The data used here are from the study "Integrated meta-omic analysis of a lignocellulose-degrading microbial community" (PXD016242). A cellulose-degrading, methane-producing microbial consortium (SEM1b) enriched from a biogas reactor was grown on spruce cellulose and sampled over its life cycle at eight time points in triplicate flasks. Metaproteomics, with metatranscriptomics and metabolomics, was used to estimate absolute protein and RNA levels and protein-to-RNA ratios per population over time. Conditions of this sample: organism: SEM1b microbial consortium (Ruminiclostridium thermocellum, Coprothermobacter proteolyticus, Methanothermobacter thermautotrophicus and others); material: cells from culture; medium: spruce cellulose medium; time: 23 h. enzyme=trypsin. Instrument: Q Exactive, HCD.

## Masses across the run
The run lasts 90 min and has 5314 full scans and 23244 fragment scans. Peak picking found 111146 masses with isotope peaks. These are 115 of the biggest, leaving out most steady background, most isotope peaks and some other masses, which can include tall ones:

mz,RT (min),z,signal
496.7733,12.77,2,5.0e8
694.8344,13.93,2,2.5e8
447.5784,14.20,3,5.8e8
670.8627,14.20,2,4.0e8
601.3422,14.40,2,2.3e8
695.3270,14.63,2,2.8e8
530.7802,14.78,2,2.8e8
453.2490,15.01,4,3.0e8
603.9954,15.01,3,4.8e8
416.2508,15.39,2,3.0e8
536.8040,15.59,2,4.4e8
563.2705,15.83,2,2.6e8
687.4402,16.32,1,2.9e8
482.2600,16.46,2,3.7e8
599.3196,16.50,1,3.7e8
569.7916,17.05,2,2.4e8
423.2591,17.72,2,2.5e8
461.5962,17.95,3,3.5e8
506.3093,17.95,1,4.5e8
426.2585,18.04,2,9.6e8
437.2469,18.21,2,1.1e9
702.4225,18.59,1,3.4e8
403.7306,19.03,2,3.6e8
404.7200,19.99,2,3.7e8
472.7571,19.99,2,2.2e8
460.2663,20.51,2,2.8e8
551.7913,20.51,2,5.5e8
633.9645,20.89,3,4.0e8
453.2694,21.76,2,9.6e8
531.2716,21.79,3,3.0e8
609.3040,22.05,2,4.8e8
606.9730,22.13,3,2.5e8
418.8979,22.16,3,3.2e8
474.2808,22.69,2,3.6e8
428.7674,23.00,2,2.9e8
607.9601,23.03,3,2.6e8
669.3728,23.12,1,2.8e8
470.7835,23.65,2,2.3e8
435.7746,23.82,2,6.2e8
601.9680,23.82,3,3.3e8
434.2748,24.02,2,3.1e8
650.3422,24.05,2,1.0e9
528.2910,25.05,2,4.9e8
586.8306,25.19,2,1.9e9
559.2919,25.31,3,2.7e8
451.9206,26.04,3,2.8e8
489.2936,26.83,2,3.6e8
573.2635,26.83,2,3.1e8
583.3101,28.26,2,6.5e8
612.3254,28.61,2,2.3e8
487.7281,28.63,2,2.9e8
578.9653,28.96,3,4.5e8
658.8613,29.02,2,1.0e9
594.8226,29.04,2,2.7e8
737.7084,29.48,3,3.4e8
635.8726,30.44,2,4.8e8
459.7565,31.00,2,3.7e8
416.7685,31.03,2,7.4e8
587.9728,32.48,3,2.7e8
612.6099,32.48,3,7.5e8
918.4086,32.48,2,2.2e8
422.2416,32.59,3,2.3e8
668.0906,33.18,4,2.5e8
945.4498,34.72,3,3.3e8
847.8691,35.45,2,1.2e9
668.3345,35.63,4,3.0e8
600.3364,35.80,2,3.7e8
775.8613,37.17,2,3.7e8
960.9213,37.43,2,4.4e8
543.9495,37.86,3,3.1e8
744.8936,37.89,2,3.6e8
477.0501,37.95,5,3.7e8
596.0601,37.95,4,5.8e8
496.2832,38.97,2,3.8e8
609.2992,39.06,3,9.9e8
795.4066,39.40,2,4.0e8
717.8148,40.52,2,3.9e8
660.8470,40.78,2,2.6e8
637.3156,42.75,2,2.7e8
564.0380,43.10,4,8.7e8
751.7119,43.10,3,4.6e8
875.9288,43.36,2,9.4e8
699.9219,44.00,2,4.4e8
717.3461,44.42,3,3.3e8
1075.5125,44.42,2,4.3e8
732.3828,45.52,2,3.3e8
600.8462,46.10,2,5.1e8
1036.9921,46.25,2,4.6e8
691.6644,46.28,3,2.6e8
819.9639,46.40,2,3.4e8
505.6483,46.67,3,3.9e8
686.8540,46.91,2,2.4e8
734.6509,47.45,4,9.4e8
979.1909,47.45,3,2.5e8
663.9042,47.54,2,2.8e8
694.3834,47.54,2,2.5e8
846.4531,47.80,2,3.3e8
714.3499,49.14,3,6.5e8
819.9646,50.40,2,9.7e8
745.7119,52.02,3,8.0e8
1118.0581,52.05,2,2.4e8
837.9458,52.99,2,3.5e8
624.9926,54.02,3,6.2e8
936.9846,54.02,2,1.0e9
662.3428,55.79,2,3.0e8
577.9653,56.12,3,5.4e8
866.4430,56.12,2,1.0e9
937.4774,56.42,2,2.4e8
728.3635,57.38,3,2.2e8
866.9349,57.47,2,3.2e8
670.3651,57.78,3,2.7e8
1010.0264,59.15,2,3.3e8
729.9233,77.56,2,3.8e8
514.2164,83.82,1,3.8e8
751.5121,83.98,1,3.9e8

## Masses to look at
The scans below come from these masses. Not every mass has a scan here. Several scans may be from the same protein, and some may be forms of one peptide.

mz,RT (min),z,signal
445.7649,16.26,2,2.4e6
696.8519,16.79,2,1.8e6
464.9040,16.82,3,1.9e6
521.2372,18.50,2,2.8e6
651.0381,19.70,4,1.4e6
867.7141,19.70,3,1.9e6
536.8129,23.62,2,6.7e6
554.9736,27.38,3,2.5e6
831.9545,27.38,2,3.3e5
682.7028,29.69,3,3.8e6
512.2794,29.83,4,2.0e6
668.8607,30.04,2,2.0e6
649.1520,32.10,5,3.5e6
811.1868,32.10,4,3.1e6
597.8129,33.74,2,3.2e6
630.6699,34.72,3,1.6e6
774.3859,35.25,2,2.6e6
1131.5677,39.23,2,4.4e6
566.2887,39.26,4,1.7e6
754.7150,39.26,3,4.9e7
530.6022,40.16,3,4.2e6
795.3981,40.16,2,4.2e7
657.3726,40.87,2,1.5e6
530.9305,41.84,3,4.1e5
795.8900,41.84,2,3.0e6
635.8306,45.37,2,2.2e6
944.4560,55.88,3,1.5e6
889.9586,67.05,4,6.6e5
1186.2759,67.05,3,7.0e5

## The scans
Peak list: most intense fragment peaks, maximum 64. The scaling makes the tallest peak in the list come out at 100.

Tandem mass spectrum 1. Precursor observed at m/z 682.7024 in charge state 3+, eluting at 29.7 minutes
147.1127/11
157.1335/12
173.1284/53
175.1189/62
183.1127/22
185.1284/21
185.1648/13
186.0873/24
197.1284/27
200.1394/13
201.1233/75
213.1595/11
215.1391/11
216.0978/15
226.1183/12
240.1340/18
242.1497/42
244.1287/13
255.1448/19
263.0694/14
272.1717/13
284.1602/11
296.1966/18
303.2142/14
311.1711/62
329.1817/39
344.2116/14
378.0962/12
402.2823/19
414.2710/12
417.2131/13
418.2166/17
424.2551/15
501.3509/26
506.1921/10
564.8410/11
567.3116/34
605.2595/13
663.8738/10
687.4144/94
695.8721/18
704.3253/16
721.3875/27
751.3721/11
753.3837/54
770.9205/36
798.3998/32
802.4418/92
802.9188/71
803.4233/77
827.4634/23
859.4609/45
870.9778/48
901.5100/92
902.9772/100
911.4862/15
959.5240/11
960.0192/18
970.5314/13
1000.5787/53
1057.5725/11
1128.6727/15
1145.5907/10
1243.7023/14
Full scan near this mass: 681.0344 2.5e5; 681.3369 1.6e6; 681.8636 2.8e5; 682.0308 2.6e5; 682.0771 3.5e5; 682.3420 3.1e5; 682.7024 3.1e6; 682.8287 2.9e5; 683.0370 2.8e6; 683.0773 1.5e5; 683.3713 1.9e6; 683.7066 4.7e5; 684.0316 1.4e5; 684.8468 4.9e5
Sequence: GALSLVDM(ox)DKVVDGEVVKR
Estimated probability: 99%
From: Polyferredoxin protein MvhB (mvhB, Q50784, Methanothermobacter thermautotrophicus)
Fragment matches:
y16++: 902.98
y6: 687.41
y7: 802.44
y8: 901.51
y14++ isotope: 803.42
int(LS): 201.12
y14++: 802.92
y1: 175.12
b4-H2O: 311.17
y13++: 753.38
int(LS-CO): 173.13
y9: 1000.58
y16-CH4SO++: 870.98
y15++: 859.46
b3: 242.15
b4: 329.18
y14-CH4SO++: 770.92
y13-CH4SO++: 721.39
y4: 501.35
y15-CH4SO++: 827.46
int(LS-H2O): 183.11
int(AL): 185.13
y3: 402.28
y12++: 695.87
y17++ isotope: 960.02
b5-H2O: 424.26
y10: 1128.67
int(DM(ox)): 263.07
y2: 303.21
y11: 1243.70
y6++: 344.21
int(DK): 244.13
int(LV-CO): 185.16
int(AL-CO): 157.13
int(DM(ox)D): 378.10
y10++: 564.84
int(LV): 213.16
y17++: 959.52
int(DM(ox)DK): 506.19
b11: 1145.59
y12-CH4SO++: 663.87

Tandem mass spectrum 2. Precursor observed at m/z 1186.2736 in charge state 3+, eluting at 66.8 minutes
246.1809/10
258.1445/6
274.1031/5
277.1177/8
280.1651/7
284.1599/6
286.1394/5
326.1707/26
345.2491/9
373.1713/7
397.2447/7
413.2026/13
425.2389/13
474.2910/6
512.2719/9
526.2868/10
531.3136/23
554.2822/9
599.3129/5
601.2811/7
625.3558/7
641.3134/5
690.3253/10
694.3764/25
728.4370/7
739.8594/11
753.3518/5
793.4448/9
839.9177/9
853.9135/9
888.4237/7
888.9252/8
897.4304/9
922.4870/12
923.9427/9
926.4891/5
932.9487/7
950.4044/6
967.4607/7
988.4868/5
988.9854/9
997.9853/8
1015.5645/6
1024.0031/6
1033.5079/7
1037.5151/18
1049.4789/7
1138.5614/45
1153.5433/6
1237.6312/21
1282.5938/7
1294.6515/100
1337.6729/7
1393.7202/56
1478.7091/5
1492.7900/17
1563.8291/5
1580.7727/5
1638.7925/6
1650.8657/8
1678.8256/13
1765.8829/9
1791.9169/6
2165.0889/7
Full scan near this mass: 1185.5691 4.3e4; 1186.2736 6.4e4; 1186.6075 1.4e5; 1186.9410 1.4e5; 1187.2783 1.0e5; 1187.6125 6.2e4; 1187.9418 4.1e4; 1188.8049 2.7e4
Sequence: ISPVEVETALNSHSDVIDSAVVGVTDEVYGEVVK
Estimated probability: 99%
From: AMP-dependent synthetase and ligase (Cthe_0133, A3DBP5, Acetivibrio thermocellus)
Fragment matches:
y12: 1294.65
y13: 1393.72
y10: 1138.56
int(PVE): 326.17
y6: 694.38
y5: 531.31
y11: 1237.63
y9: 1037.52
y14: 1492.79
b16: 1678.83
int(PVEV): 425.24
int(SPVE): 413.20
y8: 922.49
y2: 246.18
b5: 526.29
int(PVEVE): 554.28
y17: 1765.88
b16++: 839.92
y7: 793.44
y3: 345.25
b19-H2O++ isotope: 988.99
y16: 1650.87
b6: 625.36
b3-H2O: 280.17
int(DSAV): 373.17
b4: 397.24
b20-H2O++: 1024.00
y4: 474.29
b17: 1791.92
int(SPV): 284.16
int(SAV): 258.14
b9: 926.49
y30++: 1580.77
y15: 1563.83
int(DSA): 274.10
int(GEV): 286.14
b19-H2O++: 988.49

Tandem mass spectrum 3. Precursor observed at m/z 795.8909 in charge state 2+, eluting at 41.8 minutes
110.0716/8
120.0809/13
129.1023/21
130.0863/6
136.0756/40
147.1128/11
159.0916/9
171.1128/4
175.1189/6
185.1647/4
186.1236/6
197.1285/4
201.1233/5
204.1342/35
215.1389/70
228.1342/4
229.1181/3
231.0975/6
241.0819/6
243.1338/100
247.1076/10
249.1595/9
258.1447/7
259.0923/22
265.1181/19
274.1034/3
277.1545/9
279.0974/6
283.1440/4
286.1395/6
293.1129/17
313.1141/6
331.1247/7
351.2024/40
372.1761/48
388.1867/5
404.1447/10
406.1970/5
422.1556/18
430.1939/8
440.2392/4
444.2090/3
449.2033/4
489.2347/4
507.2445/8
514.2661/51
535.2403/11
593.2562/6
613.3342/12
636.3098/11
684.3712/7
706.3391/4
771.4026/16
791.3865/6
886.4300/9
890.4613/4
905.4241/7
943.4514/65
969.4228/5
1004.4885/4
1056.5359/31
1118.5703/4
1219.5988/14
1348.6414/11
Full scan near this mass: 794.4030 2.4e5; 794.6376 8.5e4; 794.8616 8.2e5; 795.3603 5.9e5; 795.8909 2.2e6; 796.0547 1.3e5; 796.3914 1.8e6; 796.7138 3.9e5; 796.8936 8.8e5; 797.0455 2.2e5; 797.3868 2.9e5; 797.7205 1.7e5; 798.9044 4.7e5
Sequence: IQ(deam)EYLGDSAVYFGK
Estimated probability: 99%
From: Enolase (eno, B5Y9E0, Coprothermobacter proteolyticus)
Fragment matches:
b2: 243.13
a2: 215.14
y9: 943.45
y4: 514.27
b3: 372.18
y3: 351.20
Imm-Y: 136.08
y2: 204.13
y10: 1056.54
int(Q(deam)E): 259.09
y1-H2O: 129.10
int(EY-CO): 265.12
int(Q(deam)EY): 422.16
int(EY): 293.11
y7: 771.40
y11: 1219.60
Imm-F: 120.08
y5: 613.33
y12: 1348.64
b4: 535.24
y1: 147.11
int(Q(deam)EY-H2O): 404.14
int(YL-CO): 249.16
y8: 886.43
int(YL): 277.15
a4: 507.24
int(SAV): 258.14
int(GDSA): 331.12
y6: 684.37
y2-H2O: 186.12
int(LGD): 286.14
int(Q(deam)E-CO): 231.10
int(Q(deam)E-H2O): 241.08
y1-NH3: 130.09
int(EYL): 406.20
int(EYL-H2O): 388.19
int(LG): 171.11
int(YLGD): 449.20
int(DSA): 274.10

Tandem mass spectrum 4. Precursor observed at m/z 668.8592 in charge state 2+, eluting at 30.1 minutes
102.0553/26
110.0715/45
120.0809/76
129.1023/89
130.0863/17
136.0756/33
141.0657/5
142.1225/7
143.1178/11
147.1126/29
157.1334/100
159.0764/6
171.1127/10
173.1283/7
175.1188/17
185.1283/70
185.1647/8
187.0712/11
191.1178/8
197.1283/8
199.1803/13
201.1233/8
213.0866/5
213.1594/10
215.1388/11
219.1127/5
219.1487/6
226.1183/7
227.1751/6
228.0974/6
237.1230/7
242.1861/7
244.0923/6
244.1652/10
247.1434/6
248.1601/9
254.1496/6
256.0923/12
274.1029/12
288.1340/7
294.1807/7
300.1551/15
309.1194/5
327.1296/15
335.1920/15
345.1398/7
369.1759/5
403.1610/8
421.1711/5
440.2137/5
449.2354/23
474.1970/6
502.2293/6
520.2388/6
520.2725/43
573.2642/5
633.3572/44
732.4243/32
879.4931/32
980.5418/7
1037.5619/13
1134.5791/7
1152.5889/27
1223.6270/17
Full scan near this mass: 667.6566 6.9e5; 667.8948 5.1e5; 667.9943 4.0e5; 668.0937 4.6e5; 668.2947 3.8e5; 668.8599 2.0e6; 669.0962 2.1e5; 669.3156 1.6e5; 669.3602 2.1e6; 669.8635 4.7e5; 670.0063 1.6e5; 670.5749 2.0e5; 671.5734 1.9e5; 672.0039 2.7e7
Sequence: IADGTFVIANSTK
Estimated probability: 99%
From: Periplasmic sugar-binding protein (rbsB, B5Y8T2, Coprothermobacter proteolyticus)
Fragment matches:
a2: 157.13
y1-H2O: 129.10
Imm-F: 120.08
b2: 185.13
y6: 633.36
y5: 520.27
y7: 732.42
y8: 879.49
y1: 147.11
y11: 1152.59
y4: 449.24
y12: 1223.63
y1-NH3: 130.09
b3: 300.16
y3: 335.19
y10: 1037.56
int(DGT): 274.10
int(DGT-H2O): 256.09
int(AD): 187.07
int(VI): 213.16
y2: 248.16
int(VI-CO): 185.16
y9: 980.54
y11-H2O: 1134.58
int(ADGT): 345.14
int(FV): 247.14
int(ADG): 244.09
int(FV-CO): 219.15
int(GT): 159.08
int(GT-H2O): 141.07
int(DGTF): 421.17
b5-H2O: 440.21

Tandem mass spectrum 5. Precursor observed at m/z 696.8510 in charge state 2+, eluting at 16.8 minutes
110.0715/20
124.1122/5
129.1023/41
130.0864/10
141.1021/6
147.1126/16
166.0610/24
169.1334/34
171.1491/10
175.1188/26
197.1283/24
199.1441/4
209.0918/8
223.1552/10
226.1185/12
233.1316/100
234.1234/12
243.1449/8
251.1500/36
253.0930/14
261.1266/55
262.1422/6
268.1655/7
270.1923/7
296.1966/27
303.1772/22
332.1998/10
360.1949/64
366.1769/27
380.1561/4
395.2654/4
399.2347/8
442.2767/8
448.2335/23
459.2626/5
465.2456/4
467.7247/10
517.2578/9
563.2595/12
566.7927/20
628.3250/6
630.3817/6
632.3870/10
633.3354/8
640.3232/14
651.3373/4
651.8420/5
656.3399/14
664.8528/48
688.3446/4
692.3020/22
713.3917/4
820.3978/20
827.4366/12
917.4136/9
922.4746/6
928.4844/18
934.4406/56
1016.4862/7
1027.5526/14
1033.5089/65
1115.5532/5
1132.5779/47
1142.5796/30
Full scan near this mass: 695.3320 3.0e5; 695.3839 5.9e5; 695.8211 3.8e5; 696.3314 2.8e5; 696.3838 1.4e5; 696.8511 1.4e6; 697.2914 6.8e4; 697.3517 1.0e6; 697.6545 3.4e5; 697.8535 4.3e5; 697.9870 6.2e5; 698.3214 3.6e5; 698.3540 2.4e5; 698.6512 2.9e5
Sequence: M(ox)IVVNKEDC(cam)IR
Estimated probability: 99%
From: a variant or close relative of Polyferredoxin protein MvhB (mvhB, Q50784, Methanothermobacter thermautotrophicus)
Fragment matches:
a2: 233.13
y8: 1033.51
b3: 360.19
y7: 934.44
b2: 261.13
precursor-CH4SO++: 664.85
y9: 1132.58
b3-CH4SO: 296.20
y1: 175.12
b2-CH4SO: 197.13
y3: 448.23
y5: 692.30
y9++: 566.79
y6: 820.40
y4: 563.26
a3: 332.20
int(VV-CO): 171.15
y7++: 467.72
y8++: 517.26
y7-NH3: 917.41
int(NK): 243.14
y8-NH3: 1016.49
y2-H2O: 270.19
y9-NH3: 1115.55
b4: 459.26
b4-CH4SO: 395.27
int(VV): 199.14
precursor-NH3++: 688.34

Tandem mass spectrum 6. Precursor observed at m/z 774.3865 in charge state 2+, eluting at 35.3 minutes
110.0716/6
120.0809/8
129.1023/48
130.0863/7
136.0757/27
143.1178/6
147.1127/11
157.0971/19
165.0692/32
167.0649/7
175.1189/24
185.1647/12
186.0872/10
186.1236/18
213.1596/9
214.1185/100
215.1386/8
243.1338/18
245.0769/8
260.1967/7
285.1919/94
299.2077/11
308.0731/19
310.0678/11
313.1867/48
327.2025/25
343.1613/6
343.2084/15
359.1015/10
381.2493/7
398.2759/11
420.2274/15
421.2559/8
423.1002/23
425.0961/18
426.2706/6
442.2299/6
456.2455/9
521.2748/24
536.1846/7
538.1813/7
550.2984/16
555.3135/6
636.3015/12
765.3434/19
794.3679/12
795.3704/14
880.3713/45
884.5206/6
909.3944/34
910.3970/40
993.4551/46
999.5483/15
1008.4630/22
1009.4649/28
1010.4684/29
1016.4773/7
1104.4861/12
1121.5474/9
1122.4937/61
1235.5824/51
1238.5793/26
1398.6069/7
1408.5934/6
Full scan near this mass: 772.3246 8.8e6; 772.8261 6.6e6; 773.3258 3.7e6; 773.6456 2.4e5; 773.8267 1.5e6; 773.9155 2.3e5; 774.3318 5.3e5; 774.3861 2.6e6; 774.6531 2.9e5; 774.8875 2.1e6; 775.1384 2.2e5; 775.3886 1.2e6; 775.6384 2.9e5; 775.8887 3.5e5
Sequence: VGGVIEIDEDTC(cam)IK
Estimated probability: 99%
From: Polyferredoxin protein MvhB (mvhB, Q50784, Methanothermobacter thermautotrophicus)
Fragment matches:
b3: 214.12
a4: 285.19
y9: 1122.49
y10: 1235.58
a2: 129.10
b4: 313.19
y8: 993.46
y7: 880.37
int(GGVI): 327.20
y4: 521.27
b2: 157.10
y6: 765.34
a3: 186.12
int(IE): 243.13
y3: 420.23
y5: 636.30
y9-H2O: 1104.49
int(VI-CO): 185.16
y1: 147.11
a5: 398.28
int(VI): 213.16
int(IE-CO): 215.14
int(DE): 245.08
y2: 260.20
y1-NH3: 130.09
b5: 426.27
b6: 555.31

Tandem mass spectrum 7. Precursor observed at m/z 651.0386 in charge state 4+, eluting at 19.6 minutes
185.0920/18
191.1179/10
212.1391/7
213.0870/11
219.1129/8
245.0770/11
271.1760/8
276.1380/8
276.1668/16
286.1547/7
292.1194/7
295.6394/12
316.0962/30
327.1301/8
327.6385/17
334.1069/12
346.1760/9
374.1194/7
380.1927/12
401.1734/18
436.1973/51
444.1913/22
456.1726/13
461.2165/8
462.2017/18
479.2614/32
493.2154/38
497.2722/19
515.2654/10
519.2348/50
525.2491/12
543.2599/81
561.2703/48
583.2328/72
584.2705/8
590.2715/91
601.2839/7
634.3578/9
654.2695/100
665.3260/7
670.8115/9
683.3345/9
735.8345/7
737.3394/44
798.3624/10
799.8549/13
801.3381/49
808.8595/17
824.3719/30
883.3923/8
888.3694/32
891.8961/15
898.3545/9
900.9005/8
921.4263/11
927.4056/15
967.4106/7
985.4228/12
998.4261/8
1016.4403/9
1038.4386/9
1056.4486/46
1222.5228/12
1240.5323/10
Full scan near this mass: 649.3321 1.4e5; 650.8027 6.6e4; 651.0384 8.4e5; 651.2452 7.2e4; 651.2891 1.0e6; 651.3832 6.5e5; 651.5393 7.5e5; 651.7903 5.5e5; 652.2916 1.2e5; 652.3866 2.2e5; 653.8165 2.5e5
Sequence: EGM(ox)KVPDNEKVDEEPSFAM(ox)C(cam)TR
Estimated probability: 99%
From: Polyferredoxin protein MvhB (mvhB, Q50784, Methanothermobacter thermautotrophicus)
Fragment matches:
y5: 654.27
y5-CH4SO: 590.27
b5-H2O: 543.26
y4: 583.23
y3: 436.20
y4-CH4SO: 519.23
y6: 801.34
b5: 561.27
y6-CH4SO: 737.34
y8++: 493.22
y7: 888.37
y7-CH4SO: 824.37
b3-H2O: 316.10
b5-CH4SO: 497.27
y6++: 401.17
int(PS): 185.09
b4: 462.20
b14++: 808.86
y5++: 327.64
y2: 276.17
b16-H2O++: 891.90
int(PDNE): 456.17
b14-H2O++: 799.85
b3: 334.11
y8: 985.42
y5-CH4SO++: 295.64
int(PD): 213.09
y8-CH4SO: 921.43
int(DE): 245.08
int(FA-CO): 191.12
b9: 1016.44
b12-H2O++: 670.81
int(PDNEKV): 683.33
int(PDNEK): 584.27
b16++: 900.90
int(PDN): 327.13
y8-CH4SO++: 461.22
int(M(ox)K): 276.14
int(FA): 219.11
b9-H2O: 998.43
y4++: 292.12
y8-H2O: 967.41
int(DEE): 374.12

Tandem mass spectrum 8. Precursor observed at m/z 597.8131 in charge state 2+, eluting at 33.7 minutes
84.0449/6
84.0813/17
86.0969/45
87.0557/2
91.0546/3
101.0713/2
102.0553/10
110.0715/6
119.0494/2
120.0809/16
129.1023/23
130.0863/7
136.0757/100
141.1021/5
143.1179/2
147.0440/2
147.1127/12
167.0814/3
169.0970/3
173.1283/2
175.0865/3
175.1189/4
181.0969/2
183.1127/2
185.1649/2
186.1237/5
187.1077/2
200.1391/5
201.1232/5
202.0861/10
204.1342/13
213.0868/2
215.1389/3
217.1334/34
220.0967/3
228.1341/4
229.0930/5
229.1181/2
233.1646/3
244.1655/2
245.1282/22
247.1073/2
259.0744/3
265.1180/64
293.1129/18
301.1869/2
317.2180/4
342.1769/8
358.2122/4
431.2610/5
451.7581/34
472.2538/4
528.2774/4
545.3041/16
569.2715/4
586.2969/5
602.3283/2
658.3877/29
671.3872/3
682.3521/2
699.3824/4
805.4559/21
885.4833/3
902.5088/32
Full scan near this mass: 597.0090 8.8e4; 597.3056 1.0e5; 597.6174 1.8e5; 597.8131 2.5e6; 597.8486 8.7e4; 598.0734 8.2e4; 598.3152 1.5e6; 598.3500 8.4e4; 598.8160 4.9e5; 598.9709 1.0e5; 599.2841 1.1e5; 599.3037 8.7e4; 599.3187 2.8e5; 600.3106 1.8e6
Sequence: YEPFINNLGK
Estimated probability: 99%
From: AMP-dependent synthetase and ligase (Cthe_0133, A3DBP5, Acetivibrio thermocellus)
Fragment matches:
Imm-Y: 136.08
a2: 265.12
Imm-L/I: 86.10
int(PF-CO): 217.13
y8++: 451.76
y8: 902.51
y6: 658.39
y1-H2O: 129.10
int(PF): 245.13
y7: 805.46
b2: 293.11
Imm-K-NH3: 84.08
y5: 545.30
Imm-F: 120.08
y2: 204.13
y1: 147.11
Imm-E: 102.06
int(INN): 342.18
y1-NH3: 130.09
Imm-E-H2O: 84.04
int(IN-CO): 200.14
y4: 431.26
int(NN): 229.09
y2-H2O: 186.12
int(PFINN): 586.30
y3: 317.22
int(PFINNL): 699.38
int(PFI): 358.21
y5-NH3: 528.28
int(PFIN): 472.25
int(IN): 228.13
y8-NH3: 885.48
y2-NH3: 187.11
Imm-N: 87.06

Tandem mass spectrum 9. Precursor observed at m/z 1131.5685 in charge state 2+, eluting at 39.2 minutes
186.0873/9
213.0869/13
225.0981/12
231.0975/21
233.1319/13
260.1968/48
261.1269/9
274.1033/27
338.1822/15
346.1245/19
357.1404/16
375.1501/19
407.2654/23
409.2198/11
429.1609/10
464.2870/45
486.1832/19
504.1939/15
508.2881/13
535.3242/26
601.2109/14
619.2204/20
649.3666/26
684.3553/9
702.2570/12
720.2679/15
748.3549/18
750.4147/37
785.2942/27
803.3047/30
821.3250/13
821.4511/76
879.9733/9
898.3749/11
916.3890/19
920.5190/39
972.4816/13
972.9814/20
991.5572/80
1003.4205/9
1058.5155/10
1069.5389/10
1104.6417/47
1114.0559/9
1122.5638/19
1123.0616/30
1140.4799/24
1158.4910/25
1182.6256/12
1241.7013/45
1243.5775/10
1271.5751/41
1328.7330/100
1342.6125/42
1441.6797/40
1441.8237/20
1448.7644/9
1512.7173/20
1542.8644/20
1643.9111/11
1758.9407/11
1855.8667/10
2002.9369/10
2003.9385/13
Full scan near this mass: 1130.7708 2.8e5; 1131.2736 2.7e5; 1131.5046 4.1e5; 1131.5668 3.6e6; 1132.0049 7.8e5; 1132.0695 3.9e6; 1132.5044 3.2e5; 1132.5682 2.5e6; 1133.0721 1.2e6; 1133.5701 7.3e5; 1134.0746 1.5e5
Sequence: SGETEDTTISHLAVATNAGFIK
Estimated probability: 99%
From: Enolase (eno, B5Y9E0, Coprothermobacter proteolyticus)
Fragment matches:
y13: 1328.73
y10: 991.56
y8: 821.45
y2: 260.20
y11: 1104.64
y4: 464.29
y12: 1241.70
b13: 1342.61
b12: 1271.58
b14: 1441.68
y9: 920.52
y7: 750.41
precursor-NH3++: 1123.06
b8-H2O: 803.30
b3: 274.10
y5: 535.32
y6: 649.37
b11: 1158.49
b11-H2O: 1140.48
y3: 407.27
int(ET): 231.10
y14: 1441.82
b6: 619.22
b15: 1512.72
y15: 1542.86
int(TED): 346.12
b4: 375.15
b5-H2O: 486.18
b9-H2O: 916.39
precursor-H2O++: 1122.56
b4-H2O: 357.14
b7: 720.27
int(ISH): 338.18
b5: 504.19
b6-H2O: 601.21
b20 isotope: 2003.94
int(ET-H2O): 213.09
b7-H2O: 702.26
int(SH): 225.10
int(SHLA): 409.22
y17: 1758.94
y16: 1643.91
b21++: 1058.52
b19: 1855.87
a12: 1243.58
b20: 2002.94
int(NA): 186.09
y17++: 879.97
b10-H2O: 1003.42

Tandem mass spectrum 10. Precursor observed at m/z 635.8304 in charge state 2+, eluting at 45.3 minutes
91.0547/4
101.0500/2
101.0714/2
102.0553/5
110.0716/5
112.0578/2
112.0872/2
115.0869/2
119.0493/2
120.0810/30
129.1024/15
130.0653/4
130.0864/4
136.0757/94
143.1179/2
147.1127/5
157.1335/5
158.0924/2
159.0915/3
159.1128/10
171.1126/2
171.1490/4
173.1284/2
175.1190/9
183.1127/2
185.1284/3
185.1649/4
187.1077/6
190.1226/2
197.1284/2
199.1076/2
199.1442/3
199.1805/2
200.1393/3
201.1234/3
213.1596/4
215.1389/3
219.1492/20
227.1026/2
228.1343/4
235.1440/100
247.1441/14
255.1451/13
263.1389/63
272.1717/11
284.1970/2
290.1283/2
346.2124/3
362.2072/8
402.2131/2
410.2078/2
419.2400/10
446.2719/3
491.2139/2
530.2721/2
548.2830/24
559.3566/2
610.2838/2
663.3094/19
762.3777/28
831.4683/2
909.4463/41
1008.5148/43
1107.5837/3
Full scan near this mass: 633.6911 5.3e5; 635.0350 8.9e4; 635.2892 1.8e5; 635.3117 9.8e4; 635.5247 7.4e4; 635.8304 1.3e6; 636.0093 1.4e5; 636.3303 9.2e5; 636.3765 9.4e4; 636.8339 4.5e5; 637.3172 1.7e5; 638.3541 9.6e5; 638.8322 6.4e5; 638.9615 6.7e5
Sequence: YVVFVDEFPR
Estimated probability: 99%
From: AMP-dependent synthetase and ligase (Cthe_0133, A3DBP5, Acetivibrio thermocellus)
Fragment matches:
a2: 235.14
Imm-Y: 136.08
b2: 263.14
y8: 1008.51
y7: 909.45
Imm-F: 120.08
y6: 762.38
y4: 548.28
int(VF-CO): 219.15
y5: 663.31
int(VF): 247.14
y2-NH3: 255.15
y2: 272.17
y3: 419.24
y1: 175.12
b3: 362.21
Imm-E: 102.06
int(VV-CO): 171.15
int(VVF): 346.21
y9: 1107.58
int(VV): 199.14
y3-NH3: 402.21
int(FVDE): 491.21
y1-NH3: 158.09
Imm-R-NH3: 112.09
y4-H2O: 530.27

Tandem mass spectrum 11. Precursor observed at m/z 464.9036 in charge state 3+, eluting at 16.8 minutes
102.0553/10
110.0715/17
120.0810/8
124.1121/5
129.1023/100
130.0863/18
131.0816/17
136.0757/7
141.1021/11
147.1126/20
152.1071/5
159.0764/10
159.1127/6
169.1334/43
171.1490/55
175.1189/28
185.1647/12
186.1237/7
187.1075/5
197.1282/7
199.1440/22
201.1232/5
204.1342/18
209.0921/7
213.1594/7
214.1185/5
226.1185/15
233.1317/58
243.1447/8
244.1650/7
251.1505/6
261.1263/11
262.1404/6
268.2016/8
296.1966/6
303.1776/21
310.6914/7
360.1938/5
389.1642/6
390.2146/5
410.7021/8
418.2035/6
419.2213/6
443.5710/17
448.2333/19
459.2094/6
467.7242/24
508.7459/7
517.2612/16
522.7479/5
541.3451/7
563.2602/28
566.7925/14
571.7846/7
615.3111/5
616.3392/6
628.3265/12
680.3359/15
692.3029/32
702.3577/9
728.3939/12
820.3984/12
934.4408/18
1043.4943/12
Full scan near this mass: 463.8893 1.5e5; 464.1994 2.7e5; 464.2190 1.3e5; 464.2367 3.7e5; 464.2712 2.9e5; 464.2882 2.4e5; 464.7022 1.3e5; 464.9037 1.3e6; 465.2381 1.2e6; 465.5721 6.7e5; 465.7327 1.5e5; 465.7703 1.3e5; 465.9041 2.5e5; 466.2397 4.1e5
Same neutral mass as scan 5, at another charge and at about the same time. Recurring here: scan 5's y3, y4, y5, y6, y7, y7++, y8++ and y9++.
Sequence: M(ox)IVVNKEDC(cam)IR
Estimated probability: 99%
From: a variant or close relative of Polyferredoxin protein MvhB (mvhB, Q50784, Methanothermobacter thermautotrophicus)
Fragment matches:
a2: 233.13
y5: 692.30
y1: 175.12
y4: 563.26
y7++: 467.72
y3: 448.23
y7: 934.44
precursor-CH4SO+++: 443.57
y8++: 517.26
y9++: 566.79
y6: 820.40
b2: 261.13
Imm-E: 102.06
y6++: 410.70
b2-CH4SO: 197.13
y8-NH3++: 508.75
y7-NH3++: 459.21
b3-CH4SO: 296.20
b3: 360.19

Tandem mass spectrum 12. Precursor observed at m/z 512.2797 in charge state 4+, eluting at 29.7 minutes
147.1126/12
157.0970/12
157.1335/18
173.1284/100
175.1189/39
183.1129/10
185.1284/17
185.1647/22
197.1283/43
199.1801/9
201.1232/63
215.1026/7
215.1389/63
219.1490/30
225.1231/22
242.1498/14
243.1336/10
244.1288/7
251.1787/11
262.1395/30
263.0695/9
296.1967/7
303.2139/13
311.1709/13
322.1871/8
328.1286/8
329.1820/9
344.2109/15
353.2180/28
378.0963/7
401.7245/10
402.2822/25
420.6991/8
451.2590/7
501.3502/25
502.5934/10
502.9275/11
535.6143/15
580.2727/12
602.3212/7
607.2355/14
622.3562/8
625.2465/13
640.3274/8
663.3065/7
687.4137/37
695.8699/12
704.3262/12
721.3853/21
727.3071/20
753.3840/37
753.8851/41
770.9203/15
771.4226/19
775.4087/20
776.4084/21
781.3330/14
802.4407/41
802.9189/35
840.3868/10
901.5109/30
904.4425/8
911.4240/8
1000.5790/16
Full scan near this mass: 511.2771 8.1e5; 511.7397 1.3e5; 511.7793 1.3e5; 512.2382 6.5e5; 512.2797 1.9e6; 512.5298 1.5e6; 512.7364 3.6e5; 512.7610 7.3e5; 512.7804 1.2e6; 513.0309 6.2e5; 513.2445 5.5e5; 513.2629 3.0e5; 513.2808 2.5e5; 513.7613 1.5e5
Same neutral mass as scan 1, in a different charge state and at about the same time. Recurring here: that scan's y6, y6++, y7, y8, y9, y12++, y13++ and y14++.
Sequence: GALSLVDM(ox)DKVVDGEVVKR
Estimated probability: 99%
From: Polyferredoxin protein MvhB (mvhB, Q50784, Methanothermobacter thermautotrophicus)
Fragment matches:
y13++ isotope: 753.89
y7: 802.44
y1: 175.12
y6: 687.41
y13++: 753.38
y14++: 802.92
y8: 901.51
y3: 402.28
y4: 501.35
y13-CH4SO++: 721.39
y14-CH4SO++ isotope: 771.42
y9: 1000.58
y14+++: 535.61
y6++: 344.21
y14-CH4SO++: 770.92
b3: 242.15
b4-H2O: 311.17
y2: 303.21
y12++: 695.87
y4++: 251.18
y13+++ isotope: 502.93
y7++: 401.72
y13+++: 502.59
b4: 329.18
y11++: 622.36
int(DM(ox)D): 378.10
y8++: 451.26
y16+++: 602.32

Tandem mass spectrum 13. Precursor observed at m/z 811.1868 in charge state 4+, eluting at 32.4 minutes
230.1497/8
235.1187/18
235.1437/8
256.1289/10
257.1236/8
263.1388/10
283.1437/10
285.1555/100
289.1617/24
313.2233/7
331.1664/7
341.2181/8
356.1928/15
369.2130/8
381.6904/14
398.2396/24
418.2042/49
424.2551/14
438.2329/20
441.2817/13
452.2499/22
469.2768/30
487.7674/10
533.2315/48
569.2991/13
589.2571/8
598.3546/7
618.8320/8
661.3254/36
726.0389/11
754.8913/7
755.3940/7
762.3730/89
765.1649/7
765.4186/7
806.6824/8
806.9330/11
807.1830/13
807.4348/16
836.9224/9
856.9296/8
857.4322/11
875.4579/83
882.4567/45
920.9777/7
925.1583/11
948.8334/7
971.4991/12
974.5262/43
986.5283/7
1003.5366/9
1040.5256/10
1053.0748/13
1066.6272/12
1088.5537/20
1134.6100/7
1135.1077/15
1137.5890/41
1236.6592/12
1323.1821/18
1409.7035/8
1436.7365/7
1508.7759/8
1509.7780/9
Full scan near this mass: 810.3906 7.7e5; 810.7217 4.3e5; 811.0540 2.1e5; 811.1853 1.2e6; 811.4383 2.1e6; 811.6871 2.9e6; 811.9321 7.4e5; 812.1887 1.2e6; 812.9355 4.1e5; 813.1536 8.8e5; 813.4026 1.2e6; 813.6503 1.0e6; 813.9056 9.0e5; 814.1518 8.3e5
Sequence: GQVLAKPGTITPHTKFEAEVYVLTKDEGGR
Estimated probability: 75%
Other contenders: something unlisted - 25%
Fragment matches:
b3: 285.16
y7: 762.37
y8: 875.46
y4: 418.20
y5: 533.23
y24+++: 882.46
y9: 974.53
y10: 1137.59
y6: 661.33
b5: 469.28
y3: 289.16
b4: 398.24
b5-NH3: 452.25
y19++: 1088.55
y8++: 438.23
y24++: 1323.18
int(PH): 235.12
precursor-NH3++++ 2nd isotope: 807.43
b21++ isotope: 1135.11
y7++: 381.69
precursor-NH3++++ isotope: 807.18
a5: 441.28
y10++: 569.30
b20++: 1053.07
b11: 1066.63
y11: 1236.66
y17++: 971.50
precursor-NH3++++: 806.93
y15++ isotope: 857.43
y19+++: 726.04
y25+++: 925.16
y9++: 487.77
int(PGT): 256.13
int(VY): 263.14
b19++: 1003.54
int(VY-CO): 235.14
y11++: 618.83
int(TK): 230.15
y15++: 856.93
int(PGTI): 369.21
int(QVL): 341.22
precursor-H2O++++: 806.68
y6++: 331.17
int(LAK): 313.22
b21++: 1134.61
y16++: 920.98
y13: 1436.74
y26+++: 948.83
y27+++: 986.53

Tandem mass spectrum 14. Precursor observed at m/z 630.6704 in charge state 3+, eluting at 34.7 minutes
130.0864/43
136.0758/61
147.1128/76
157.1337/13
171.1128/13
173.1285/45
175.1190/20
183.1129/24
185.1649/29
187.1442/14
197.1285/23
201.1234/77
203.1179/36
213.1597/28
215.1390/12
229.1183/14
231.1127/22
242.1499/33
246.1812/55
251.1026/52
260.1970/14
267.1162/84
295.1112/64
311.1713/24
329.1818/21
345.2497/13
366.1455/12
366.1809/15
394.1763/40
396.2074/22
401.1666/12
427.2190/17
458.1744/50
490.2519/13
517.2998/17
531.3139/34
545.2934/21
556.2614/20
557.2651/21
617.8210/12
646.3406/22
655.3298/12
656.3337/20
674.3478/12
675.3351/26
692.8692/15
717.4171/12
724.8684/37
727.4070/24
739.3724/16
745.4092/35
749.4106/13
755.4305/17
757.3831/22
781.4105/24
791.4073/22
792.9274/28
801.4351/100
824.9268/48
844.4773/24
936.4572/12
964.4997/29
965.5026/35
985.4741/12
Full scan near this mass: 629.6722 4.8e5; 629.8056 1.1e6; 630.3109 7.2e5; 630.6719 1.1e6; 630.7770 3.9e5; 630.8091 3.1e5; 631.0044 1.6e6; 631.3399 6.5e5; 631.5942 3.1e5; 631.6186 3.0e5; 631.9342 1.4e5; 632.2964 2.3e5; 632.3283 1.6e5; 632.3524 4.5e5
Compared with scan 1, this peptide measures about 156.10 Da lighter. Shared peaks include that scan's b3 and b4. Moved by the same mass: that scan's y2 to 147.11 (y1 here), y3 to 246.18 (y2 here), y4 to 345.25 (y3 here), y6 to 531.31 (y5 here), y7 to 646.34 (y6 here).
Sequence: GALSLVDM(ox)DKVVDGEVVK
Estimated probability: 99%
From: Polyferredoxin protein MvhB (mvhB, Q50784, Methanothermobacter thermautotrophicus)
Fragment matches:
y1: 147.11
y2: 246.18
y15++: 824.93
y3++: 173.13
y1-NH3: 130.09
y13++: 724.87
y7: 745.41
y5: 531.31
b3: 242.15
y15-CH4SO++: 792.93
y12++: 675.34
b4-H2O: 311.17
y8: 844.48
y14++: 781.41
y6: 646.34
b4: 329.18
y13-CH4SO++: 692.87
y3: 345.25
y14-CH4SO++: 749.41
y11++: 617.82
int(VDGE): 401.17

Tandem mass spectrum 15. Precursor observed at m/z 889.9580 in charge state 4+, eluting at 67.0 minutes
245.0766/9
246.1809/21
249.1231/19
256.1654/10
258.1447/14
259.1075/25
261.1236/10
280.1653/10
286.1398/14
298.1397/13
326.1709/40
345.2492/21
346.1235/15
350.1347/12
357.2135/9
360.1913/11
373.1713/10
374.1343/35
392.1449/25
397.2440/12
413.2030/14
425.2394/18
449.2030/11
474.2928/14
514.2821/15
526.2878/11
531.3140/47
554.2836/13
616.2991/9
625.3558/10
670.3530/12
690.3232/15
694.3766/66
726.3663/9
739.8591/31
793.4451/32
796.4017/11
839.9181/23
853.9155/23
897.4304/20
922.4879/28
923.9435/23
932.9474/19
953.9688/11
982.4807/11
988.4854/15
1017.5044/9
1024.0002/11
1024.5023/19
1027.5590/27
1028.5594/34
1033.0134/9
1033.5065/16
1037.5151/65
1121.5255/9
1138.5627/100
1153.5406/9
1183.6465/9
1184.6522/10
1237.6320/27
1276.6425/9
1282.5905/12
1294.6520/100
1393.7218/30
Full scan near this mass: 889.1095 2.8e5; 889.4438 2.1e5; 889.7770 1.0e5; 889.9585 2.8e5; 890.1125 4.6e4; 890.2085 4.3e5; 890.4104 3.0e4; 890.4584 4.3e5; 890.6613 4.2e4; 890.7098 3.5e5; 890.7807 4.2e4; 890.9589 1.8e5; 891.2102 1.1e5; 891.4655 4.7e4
The same neutral mass as scan 2, in a different charge state and at about the same time. Shared peaks include that scan's y6, y7, y8, y9, y10, y11, y12 and y13.
Sequence: ISPVEVETALNSHSDVIDSAVVGVTDEVYGEVVK
Estimated probability: 99%
From: AMP-dependent synthetase and ligase (Cthe_0133, A3DBP5, Acetivibrio thermocellus)
Fragment matches:
y10: 1138.56
y12: 1294.65
y6: 694.38
y9: 1037.52
y5: 531.31
int(PVE): 326.17
y7: 793.45
y13: 1393.72
y8: 922.49
y11: 1237.63
b16++: 839.92
y2: 246.18
y3: 345.25
b20-NH3++: 1024.50
int(PVEV): 425.24
b20++ isotope: 1033.51
b19-H2O++: 988.49
int(TDE): 346.12
y5-NH3: 514.28
y4: 474.29
int(GEV): 286.14
int(SPVE): 413.20
int(SAV): 258.14
int(PVEVE): 554.28
int(YGE): 350.13
b4: 397.24
b20-H2O++: 1024.00
int(EVYG): 449.20
b18++: 953.97
b5: 526.29
int(DSAV): 373.17
int(VVG): 256.17
b6: 625.36
b3-H2O: 280.17
b20++: 1033.01
int(DE): 245.08
y12-H2O: 1276.64
int(SAVV): 357.21

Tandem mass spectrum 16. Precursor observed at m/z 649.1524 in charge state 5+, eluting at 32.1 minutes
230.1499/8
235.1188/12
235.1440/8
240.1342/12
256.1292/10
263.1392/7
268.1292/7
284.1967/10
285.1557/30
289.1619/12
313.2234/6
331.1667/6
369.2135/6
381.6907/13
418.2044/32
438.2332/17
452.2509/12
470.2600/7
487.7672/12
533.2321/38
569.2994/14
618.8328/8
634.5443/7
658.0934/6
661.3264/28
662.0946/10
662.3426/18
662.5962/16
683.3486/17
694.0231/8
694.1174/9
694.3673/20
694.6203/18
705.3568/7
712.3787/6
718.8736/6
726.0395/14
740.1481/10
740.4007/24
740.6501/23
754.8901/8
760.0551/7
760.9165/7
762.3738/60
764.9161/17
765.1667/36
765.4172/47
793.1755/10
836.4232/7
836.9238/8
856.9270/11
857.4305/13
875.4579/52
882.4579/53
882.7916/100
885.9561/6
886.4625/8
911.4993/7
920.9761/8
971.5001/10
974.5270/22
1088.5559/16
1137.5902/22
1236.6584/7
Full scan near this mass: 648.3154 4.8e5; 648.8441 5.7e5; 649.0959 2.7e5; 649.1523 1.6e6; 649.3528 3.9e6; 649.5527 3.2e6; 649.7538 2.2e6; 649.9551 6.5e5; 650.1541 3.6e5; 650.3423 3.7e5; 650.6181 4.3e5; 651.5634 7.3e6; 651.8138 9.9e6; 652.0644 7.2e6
Sequence: GQVLAKPGTITPHTKFEAEVYVLTKDEGGR
Estimated probability: 75%
Other contenders: something unlisted - 25%
Fragment matches:
y24+++ isotope: 882.79
y7: 762.37
y24+++: 882.46
y8: 875.46
y5: 533.23
y4: 418.20
b3: 285.16
y6: 661.33
y10: 1137.59
y9: 974.53
y12++: 683.35
y8++: 438.23
y19++: 1088.56
y19+++: 726.04
y10++: 569.30
y15++ isotope: 857.43
y7++: 381.69
b5-NH3: 452.25
int(PH): 235.12
y3: 289.16
y9++: 487.77
y15++: 856.93
int(VLA): 284.20
y17++: 971.50
int(PGT): 256.13
int(TK): 230.15
y11++: 618.83
int(VY-CO): 235.14
y16++: 920.98
int(PGTIT): 470.26
y11: 1236.66
int(VY): 263.14
b3-NH3: 268.13
int(LAK): 313.22
y13++: 718.87
y6++: 331.17
int(PGTI): 369.21

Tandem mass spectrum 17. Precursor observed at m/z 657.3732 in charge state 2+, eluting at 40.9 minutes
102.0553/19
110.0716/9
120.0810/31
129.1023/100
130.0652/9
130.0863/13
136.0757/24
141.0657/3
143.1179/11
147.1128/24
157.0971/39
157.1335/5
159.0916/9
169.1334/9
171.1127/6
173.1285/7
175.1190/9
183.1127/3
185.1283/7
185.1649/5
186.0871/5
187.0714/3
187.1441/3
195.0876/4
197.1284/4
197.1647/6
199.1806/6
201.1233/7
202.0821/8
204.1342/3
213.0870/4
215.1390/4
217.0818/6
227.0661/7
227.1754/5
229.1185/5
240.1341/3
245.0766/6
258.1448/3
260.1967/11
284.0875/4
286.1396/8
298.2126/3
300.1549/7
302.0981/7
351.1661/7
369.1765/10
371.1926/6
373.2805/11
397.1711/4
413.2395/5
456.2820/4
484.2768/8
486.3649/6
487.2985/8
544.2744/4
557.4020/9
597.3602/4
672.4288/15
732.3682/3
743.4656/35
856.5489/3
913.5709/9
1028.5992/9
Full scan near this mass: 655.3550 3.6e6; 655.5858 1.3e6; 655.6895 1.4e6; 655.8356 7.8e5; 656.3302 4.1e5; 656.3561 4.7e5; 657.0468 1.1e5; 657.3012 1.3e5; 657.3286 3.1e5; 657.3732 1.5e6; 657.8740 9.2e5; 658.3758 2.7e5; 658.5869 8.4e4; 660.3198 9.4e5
Sequence: GVEDGIAN(deam)AILIK
Estimated probability: 99%
From: Enolase (eno, B5Y9E0, Coprothermobacter proteolyticus)
Fragment matches:
a2: 129.10
b2: 157.10
y7: 743.47
y1: 147.11
Imm-E: 102.06
y6: 672.43
y1-NH3: 130.09
y2: 260.20
int(GI-CO): 143.12
y3: 373.28
y5: 557.40
y10: 1028.60
y9: 913.57
b3: 286.14
int(IAN(deam)): 300.15
int(VE-CO): 201.12
int(EDG): 302.10
int(ED-H2O): 227.07
int(IA): 185.13
int(GI): 171.11
int(ED-CO): 217.08
int(ED): 245.08
y4: 486.36
int(IL-CO): 199.18
int(IAN(deam)A): 371.19
int(IL): 227.18
int(IA-CO): 157.13
int(N(deam)AIL): 413.24
int(VE): 229.12
int(EDG-H2O): 284.09
y8: 856.55
int(AIL): 298.21
a3: 258.14
int(AN(deam)): 187.07

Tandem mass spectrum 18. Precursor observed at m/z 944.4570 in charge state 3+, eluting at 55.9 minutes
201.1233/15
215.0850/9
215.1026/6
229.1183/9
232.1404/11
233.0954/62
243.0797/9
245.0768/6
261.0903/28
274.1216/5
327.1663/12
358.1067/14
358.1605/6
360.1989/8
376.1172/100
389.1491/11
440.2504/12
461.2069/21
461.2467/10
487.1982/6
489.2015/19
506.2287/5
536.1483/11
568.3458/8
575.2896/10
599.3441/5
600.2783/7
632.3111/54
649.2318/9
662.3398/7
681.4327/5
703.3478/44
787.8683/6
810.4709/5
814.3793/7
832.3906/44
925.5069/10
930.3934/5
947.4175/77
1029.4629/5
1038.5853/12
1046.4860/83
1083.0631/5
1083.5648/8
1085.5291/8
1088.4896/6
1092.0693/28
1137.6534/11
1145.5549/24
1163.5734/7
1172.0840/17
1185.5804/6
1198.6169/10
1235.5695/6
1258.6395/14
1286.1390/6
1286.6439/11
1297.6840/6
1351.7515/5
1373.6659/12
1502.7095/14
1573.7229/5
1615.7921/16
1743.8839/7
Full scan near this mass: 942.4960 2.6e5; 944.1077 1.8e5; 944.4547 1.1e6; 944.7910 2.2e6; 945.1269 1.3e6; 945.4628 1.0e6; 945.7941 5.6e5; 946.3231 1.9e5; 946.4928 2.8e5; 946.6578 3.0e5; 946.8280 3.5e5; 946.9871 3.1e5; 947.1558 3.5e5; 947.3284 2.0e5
Sequence: C(cam)VDIC(cam)PTGALKLEDLVVDEAGNTQGR selected as M+1
Estimated probability: 90%
From: Polyferredoxin protein MvhB (mvhB, Q50784, Methanothermobacter thermautotrophicus)
Fragment matches:
y10: 1046.49
y9: 947.42
y6: 632.31
y7: 703.35
y8: 832.39
y21++: 1092.07
y11: 1145.55
y22++: 1172.08
y15: 1615.79
int(DI-CO): 201.12
y12: 1258.64
y14: 1502.71
int(PTGA): 327.17
y13: 1373.67
int(PTGAL): 440.25
int(DIC(cam)): 389.15
y2: 232.14
y24++ isotope: 1286.64
y5: 575.29
y4: 461.25
int(DI): 229.12
int(PTGALK): 568.35
y3: 360.20
y21-NH3++: 1083.56
y16: 1743.88
y22-NH3++: 1163.57
y8-H2O: 814.38
y24++: 1286.14
int(LED): 358.16
int(VD): 215.10
int(ED): 245.08
y21-H2O++: 1083.06
int(IC(cam)): 274.12
y9-NH3: 930.39
y10-NH3: 1029.46

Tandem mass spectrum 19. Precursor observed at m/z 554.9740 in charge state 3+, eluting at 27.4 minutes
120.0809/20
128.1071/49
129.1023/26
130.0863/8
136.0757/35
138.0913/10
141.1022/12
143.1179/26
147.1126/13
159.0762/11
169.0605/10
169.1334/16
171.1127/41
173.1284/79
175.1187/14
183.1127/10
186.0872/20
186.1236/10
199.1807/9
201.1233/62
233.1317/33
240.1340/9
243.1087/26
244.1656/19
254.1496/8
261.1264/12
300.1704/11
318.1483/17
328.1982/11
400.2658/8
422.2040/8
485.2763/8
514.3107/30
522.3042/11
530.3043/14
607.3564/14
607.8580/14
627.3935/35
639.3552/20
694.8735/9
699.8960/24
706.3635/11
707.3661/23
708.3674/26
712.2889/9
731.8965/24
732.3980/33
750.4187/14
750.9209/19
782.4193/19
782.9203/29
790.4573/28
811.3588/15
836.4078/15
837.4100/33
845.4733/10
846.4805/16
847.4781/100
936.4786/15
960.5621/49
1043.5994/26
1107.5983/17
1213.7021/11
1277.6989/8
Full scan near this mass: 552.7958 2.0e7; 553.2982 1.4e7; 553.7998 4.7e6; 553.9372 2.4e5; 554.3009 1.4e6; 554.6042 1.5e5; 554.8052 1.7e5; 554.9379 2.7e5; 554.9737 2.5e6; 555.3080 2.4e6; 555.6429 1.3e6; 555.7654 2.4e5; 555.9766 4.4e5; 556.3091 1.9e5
Sequence: VTGQGLM(ox)LGYLNRPK
Estimated probability: 99%
From: AMP-dependent synthetase and ligase (Cthe_0133, A3DBP5, Acetivibrio thermocellus)
Fragment matches:
y7: 847.48
a2: 173.13
b2: 201.12
y8: 960.56
int(GL): 171.11
y5: 627.39
Imm-Y: 136.08
y13++ isotope: 732.40
int(LM(ox)-CO): 233.13
y4: 514.31
y14++ isotope: 782.92
y6: 790.46
int(GL-CO): 143.12
y9-CH4SO: 1043.60
int(GQG): 243.11
y1-H2O: 129.10
y13++: 731.90
y13-CH4SO++: 699.90
int(GQ): 186.09
y11++: 639.36
y14++: 782.42
y2: 244.17
y14-CH4SO++ isotope: 750.92
int(GLM(ox)): 318.15
y9: 1107.60
y11-CH4SO++ isotope: 607.86
y14-CH4SO++: 750.42
y11-CH4SO++: 607.36
y1: 147.11
int(LM(ox)): 261.13
y11-CH4SO: 1213.70
int(TG): 159.08
b2-H2O: 183.11
b3-H2O: 240.13
y12-NH3++: 694.87
y1-NH3: 130.09
y11: 1277.70
y3: 400.27

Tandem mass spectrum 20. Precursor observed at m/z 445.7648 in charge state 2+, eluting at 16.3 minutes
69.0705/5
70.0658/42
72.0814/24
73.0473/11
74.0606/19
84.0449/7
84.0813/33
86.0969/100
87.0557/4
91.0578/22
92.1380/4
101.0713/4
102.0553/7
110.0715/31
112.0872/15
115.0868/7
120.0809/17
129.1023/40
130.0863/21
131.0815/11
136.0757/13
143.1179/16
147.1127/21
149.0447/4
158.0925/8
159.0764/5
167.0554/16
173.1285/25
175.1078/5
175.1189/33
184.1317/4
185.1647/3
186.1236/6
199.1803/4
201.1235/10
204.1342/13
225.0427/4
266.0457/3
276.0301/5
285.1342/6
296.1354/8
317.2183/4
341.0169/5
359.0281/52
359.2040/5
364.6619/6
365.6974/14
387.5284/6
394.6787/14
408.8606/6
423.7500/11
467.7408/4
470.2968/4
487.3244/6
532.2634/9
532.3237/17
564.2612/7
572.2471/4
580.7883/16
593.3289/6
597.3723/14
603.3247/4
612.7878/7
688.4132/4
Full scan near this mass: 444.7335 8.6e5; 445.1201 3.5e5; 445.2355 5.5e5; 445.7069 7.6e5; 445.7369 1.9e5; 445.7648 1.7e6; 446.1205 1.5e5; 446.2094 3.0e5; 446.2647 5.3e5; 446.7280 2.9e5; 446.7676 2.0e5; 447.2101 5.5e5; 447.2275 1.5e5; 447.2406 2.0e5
Sequence: TTRPFLR
Estimated probability: 90%
From: Proline--tRNA ligase (proS2, L7VUU0, Thermoclostridium stercorarium)
Fragment matches:
Imm-L/I: 86.10
Imm-P: 70.07
y1: 175.12
a1: 74.06
Imm-F: 120.08
y4: 532.32
Imm-R-NH3: 112.09
y1-NH3: 158.09
b3: 359.20
a2: 175.11
b5: 603.32

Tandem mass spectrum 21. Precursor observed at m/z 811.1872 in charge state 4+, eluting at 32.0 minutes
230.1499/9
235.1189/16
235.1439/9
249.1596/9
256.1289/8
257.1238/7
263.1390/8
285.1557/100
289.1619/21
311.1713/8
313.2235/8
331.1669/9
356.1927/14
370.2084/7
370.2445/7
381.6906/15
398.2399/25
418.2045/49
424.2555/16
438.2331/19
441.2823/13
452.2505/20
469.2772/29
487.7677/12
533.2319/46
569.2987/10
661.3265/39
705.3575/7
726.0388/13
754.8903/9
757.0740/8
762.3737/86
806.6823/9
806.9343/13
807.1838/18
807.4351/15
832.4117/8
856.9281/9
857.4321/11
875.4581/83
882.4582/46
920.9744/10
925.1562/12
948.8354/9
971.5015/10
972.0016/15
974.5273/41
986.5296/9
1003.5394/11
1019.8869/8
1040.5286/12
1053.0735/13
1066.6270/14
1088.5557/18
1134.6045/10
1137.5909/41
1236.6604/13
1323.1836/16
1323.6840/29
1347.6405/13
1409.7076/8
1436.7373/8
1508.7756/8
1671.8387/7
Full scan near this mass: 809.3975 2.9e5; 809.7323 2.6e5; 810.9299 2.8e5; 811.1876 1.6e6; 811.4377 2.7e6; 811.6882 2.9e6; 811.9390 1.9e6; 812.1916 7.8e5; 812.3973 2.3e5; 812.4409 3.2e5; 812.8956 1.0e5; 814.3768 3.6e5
Sequence: GQVLAKPGTITPHTKFEAEVYVLTKDEGGR
Estimated probability: 75%
Other contenders: something unlisted - 25%
Fragment matches:
b3: 285.16
y7: 762.37
y8: 875.46
y4: 418.20
y5: 533.23
y24+++: 882.46
y10: 1137.59
y9: 974.53
y6: 661.33
y24++ isotope: 1323.68
b5: 469.28
b4: 398.24
y3: 289.16
b5-NH3: 452.25
y8++: 438.23
y19++: 1088.56
precursor-NH3++++ isotope: 807.18
y24++: 1323.18
int(PH): 235.12
y7++: 381.69
precursor-NH3++++ 2nd isotope: 807.44
y17++ isotope: 972.00
b11: 1066.63
precursor-NH3++++: 806.93
a5: 441.28
y19+++: 726.04
y11: 1236.66
b20++: 1053.07
y25+++: 925.16
y9++: 487.77
y15++ isotope: 857.43
b19++: 1003.54
y17++: 971.50
y16++: 920.97
y10++: 569.30
b21++: 1134.60
y26+++: 948.84
y15++: 856.93
precursor-H2O++++: 806.68
int(TK): 230.15
y27+++: 986.53
int(VY-CO): 235.14
y6++: 331.17
int(LAK): 313.22
int(PGT): 256.13
int(VY): 263.14
y13: 1436.74
a4: 370.24

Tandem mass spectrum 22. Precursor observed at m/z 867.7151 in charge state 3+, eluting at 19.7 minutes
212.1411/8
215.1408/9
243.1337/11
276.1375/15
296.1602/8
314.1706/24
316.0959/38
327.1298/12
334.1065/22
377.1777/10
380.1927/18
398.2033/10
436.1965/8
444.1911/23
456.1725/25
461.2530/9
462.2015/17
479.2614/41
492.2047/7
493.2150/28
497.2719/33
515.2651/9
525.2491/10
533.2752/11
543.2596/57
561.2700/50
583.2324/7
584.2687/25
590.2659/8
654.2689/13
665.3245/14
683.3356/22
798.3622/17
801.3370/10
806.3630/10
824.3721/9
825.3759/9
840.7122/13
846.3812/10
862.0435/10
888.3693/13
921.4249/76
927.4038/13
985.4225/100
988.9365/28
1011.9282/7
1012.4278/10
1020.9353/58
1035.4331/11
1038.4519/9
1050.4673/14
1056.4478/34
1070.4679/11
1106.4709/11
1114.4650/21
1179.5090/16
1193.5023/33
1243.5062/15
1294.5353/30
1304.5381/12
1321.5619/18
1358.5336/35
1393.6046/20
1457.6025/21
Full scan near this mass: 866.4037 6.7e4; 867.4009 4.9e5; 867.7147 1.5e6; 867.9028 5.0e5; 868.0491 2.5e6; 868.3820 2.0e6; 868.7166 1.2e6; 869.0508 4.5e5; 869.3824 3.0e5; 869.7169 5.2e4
Same neutral mass as scan 7, at another charge and at about the same time. Recurring here: that scan's b5, y3, y4, y5, y6, y7, y8 and y8++.
Sequence: EGM(ox)KVPDNEKVDEEPSFAM(ox)C(cam)TR
Estimated probability: 99%
From: Polyferredoxin protein MvhB (mvhB, Q50784, Methanothermobacter thermautotrophicus)
Fragment matches:
y8: 985.42
y8-CH4SO: 921.42
y17++: 1020.94
b5-H2O: 543.26
b5: 561.27
b3-H2O: 316.10
y11: 1358.53
b5-CH4SO: 497.27
y11-CH4SO: 1294.54
y17-CH4SO++: 988.94
y8++: 493.22
int(PDNEK): 584.27
int(PDNE): 456.17
int(PDNEKV): 683.34
b3: 334.11
y9: 1114.47
y12: 1457.60
y12-CH4SO: 1393.60
b4: 462.20
y10-CH4SO: 1179.51
y10: 1243.51
int(M(ox)K): 276.14
y9-CH4SO: 1050.47
y5: 654.27
y7: 888.37
int(PDN): 327.13
y18++: 1070.47
a5: 533.28
b4-CH4SO: 398.20
precursor-NH3+++: 862.04
y17-NH3++: 1012.43
y6: 801.34
precursor-CH4SO+++: 846.38
y7-CH4SO: 824.37
y3: 436.20
y17-H2O++: 1011.93
y4: 583.23

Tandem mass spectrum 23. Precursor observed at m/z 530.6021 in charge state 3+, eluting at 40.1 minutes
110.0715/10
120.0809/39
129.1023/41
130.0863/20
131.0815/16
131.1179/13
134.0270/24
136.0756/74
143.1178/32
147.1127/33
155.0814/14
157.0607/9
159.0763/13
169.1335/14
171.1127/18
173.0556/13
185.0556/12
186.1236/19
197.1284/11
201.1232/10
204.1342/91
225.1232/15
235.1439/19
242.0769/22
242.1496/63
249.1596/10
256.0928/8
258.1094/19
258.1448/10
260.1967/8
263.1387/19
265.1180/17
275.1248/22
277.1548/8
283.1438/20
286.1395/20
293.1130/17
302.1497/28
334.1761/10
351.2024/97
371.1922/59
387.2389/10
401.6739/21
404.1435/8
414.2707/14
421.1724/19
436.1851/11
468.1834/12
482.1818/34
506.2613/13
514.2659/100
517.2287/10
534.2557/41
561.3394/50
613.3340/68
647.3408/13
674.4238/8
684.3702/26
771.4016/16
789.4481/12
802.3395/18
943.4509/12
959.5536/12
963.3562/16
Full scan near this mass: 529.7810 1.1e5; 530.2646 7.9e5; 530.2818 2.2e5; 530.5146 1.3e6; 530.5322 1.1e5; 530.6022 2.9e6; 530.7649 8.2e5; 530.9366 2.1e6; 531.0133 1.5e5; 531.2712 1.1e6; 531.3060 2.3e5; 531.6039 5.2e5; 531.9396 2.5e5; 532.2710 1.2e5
Compared with scan 3, this peptide measures about 0.98 Da lighter. Shared peaks include that scan's y1, y2, y3, y4, y5, y6, y7 and y9. Moved by the same mass: that scan's b2 to 242.15, b3 to 371.19, b4 to 534.26.
Sequence: IQEYLGDSAVYFGK
Estimated probability: 99%
From: Enolase (eno, B5Y9E0, Coprothermobacter proteolyticus)
Fragment matches:
y4: 514.27
y3: 351.20
y2: 204.13
Imm-Y: 136.08
y5: 613.33
b2: 242.15
b3: 371.19
b4: 534.26
y1-H2O: 129.10
Imm-F: 120.08
y1: 147.11
int(LG-CO): 143.12
y6: 684.37
y1-NH3: 130.09
int(LGD): 286.14
int(QEY): 421.17
int(QE): 258.11
int(VY-CO): 235.14
int(VY): 263.14
y2-H2O: 186.12
int(LG): 171.11
int(EY-CO): 265.12
int(EY): 293.11
y7: 771.40
int(SA-CO): 131.08
b2-NH3: 225.12
int(SA): 159.08
a4: 506.26
b5: 647.34
int(GD): 173.06
y9: 943.45
y3-NH3: 334.18
int(YL-CO): 249.16
int(SAV): 258.14
b4-NH3: 517.23
int(YL): 277.15

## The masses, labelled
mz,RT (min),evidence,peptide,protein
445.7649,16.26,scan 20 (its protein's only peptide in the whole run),TTRPFLR,proS2 (rests on one peptide)
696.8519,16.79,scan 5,M(ox)IVVNKEDC(cam)IR,a variant or close relative of mvhB
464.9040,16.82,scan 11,M(ox)IVVNKEDC(cam)IR,a variant or close relative of mvhB
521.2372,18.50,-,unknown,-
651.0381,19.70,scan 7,EGM(ox)KVPDNEKVDEEPSFAM(ox)C(cam)TR,mvhB
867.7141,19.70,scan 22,EGM(ox)KVPDNEKVDEEPSFAM(ox)C(cam)TR,mvhB
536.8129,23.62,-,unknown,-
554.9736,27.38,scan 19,VTGQGLM(ox)LGYLNRPK,AMP-dependent synthetase and ligase (A3DBP5)
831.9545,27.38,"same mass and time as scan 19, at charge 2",VTGQGLM(ox)LGYLNRPK,AMP-dependent synthetase and ligase (A3DBP5)
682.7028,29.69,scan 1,GALSLVDM(ox)DKVVDGEVVKR,mvhB
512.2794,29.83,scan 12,GALSLVDM(ox)DKVVDGEVVKR,mvhB
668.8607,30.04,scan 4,IADGTFVIANSTK,rbsB
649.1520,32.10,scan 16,GQVLAKPGTITPHTKFEAEVYVLTKDEGGR (uncertain),-
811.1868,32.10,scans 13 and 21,GQVLAKPGTITPHTKFEAEVYVLTKDEGGR (uncertain),-
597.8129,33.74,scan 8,YEPFINNLGK,AMP-dependent synthetase and ligase (A3DBP5)
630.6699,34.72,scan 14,GALSLVDM(ox)DKVVDGEVVK,mvhB
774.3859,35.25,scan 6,VGGVIEIDEDTC(cam)IK,mvhB
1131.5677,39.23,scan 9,SGETEDTTISHLAVATNAGFIK,eno
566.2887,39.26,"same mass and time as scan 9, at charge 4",SGETEDTTISHLAVATNAGFIK,eno
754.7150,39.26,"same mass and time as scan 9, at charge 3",SGETEDTTISHLAVATNAGFIK,eno
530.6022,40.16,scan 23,IQEYLGDSAVYFGK,eno
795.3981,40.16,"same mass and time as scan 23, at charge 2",IQEYLGDSAVYFGK,eno
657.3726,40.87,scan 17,GVEDGIAN(deam)AILIK,eno
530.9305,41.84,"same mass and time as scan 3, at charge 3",IQ(deam)EYLGDSAVYFGK,eno
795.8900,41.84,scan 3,IQ(deam)EYLGDSAVYFGK,eno
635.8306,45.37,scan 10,YVVFVDEFPR,AMP-dependent synthetase and ligase (A3DBP5)
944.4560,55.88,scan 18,C(cam)VDIC(cam)PTGALKLEDLVVDEAGNTQGR selected as M+1,mvhB
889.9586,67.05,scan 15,ISPVEVETALNSHSDVIDSAVVGVTDEVYGEVVK,AMP-dependent synthetase and ligase (A3DBP5)
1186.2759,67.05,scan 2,ISPVEVETALNSHSDVIDSAVVGVTDEVYGEVVK,AMP-dependent synthetase and ligase (A3DBP5)

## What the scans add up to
- Scans 1, 5, 6, 7, 11, 12, 14, 18 and 22: 6 peptides of Polyferredoxin protein MvhB (mvhB, Q50784, Methanothermobacter thermautotrophicus) or of its close relatives.
- Scans 2, 8, 10, 15 and 19: 4 peptides of AMP-dependent synthetase and ligase (Cthe_0133, A3DBP5, Acetivibrio thermocellus). These scans cover residues 257-266, 350-364, 406-439 and 471-480 of its 494 residues.
- Scans 3, 9, 17 and 23: 3 peptides of Enolase (eno, B5Y9E0, Coprothermobacter proteolyticus). These scans cover residues 327-339, 369-390 and 409-422 of its 432 residues.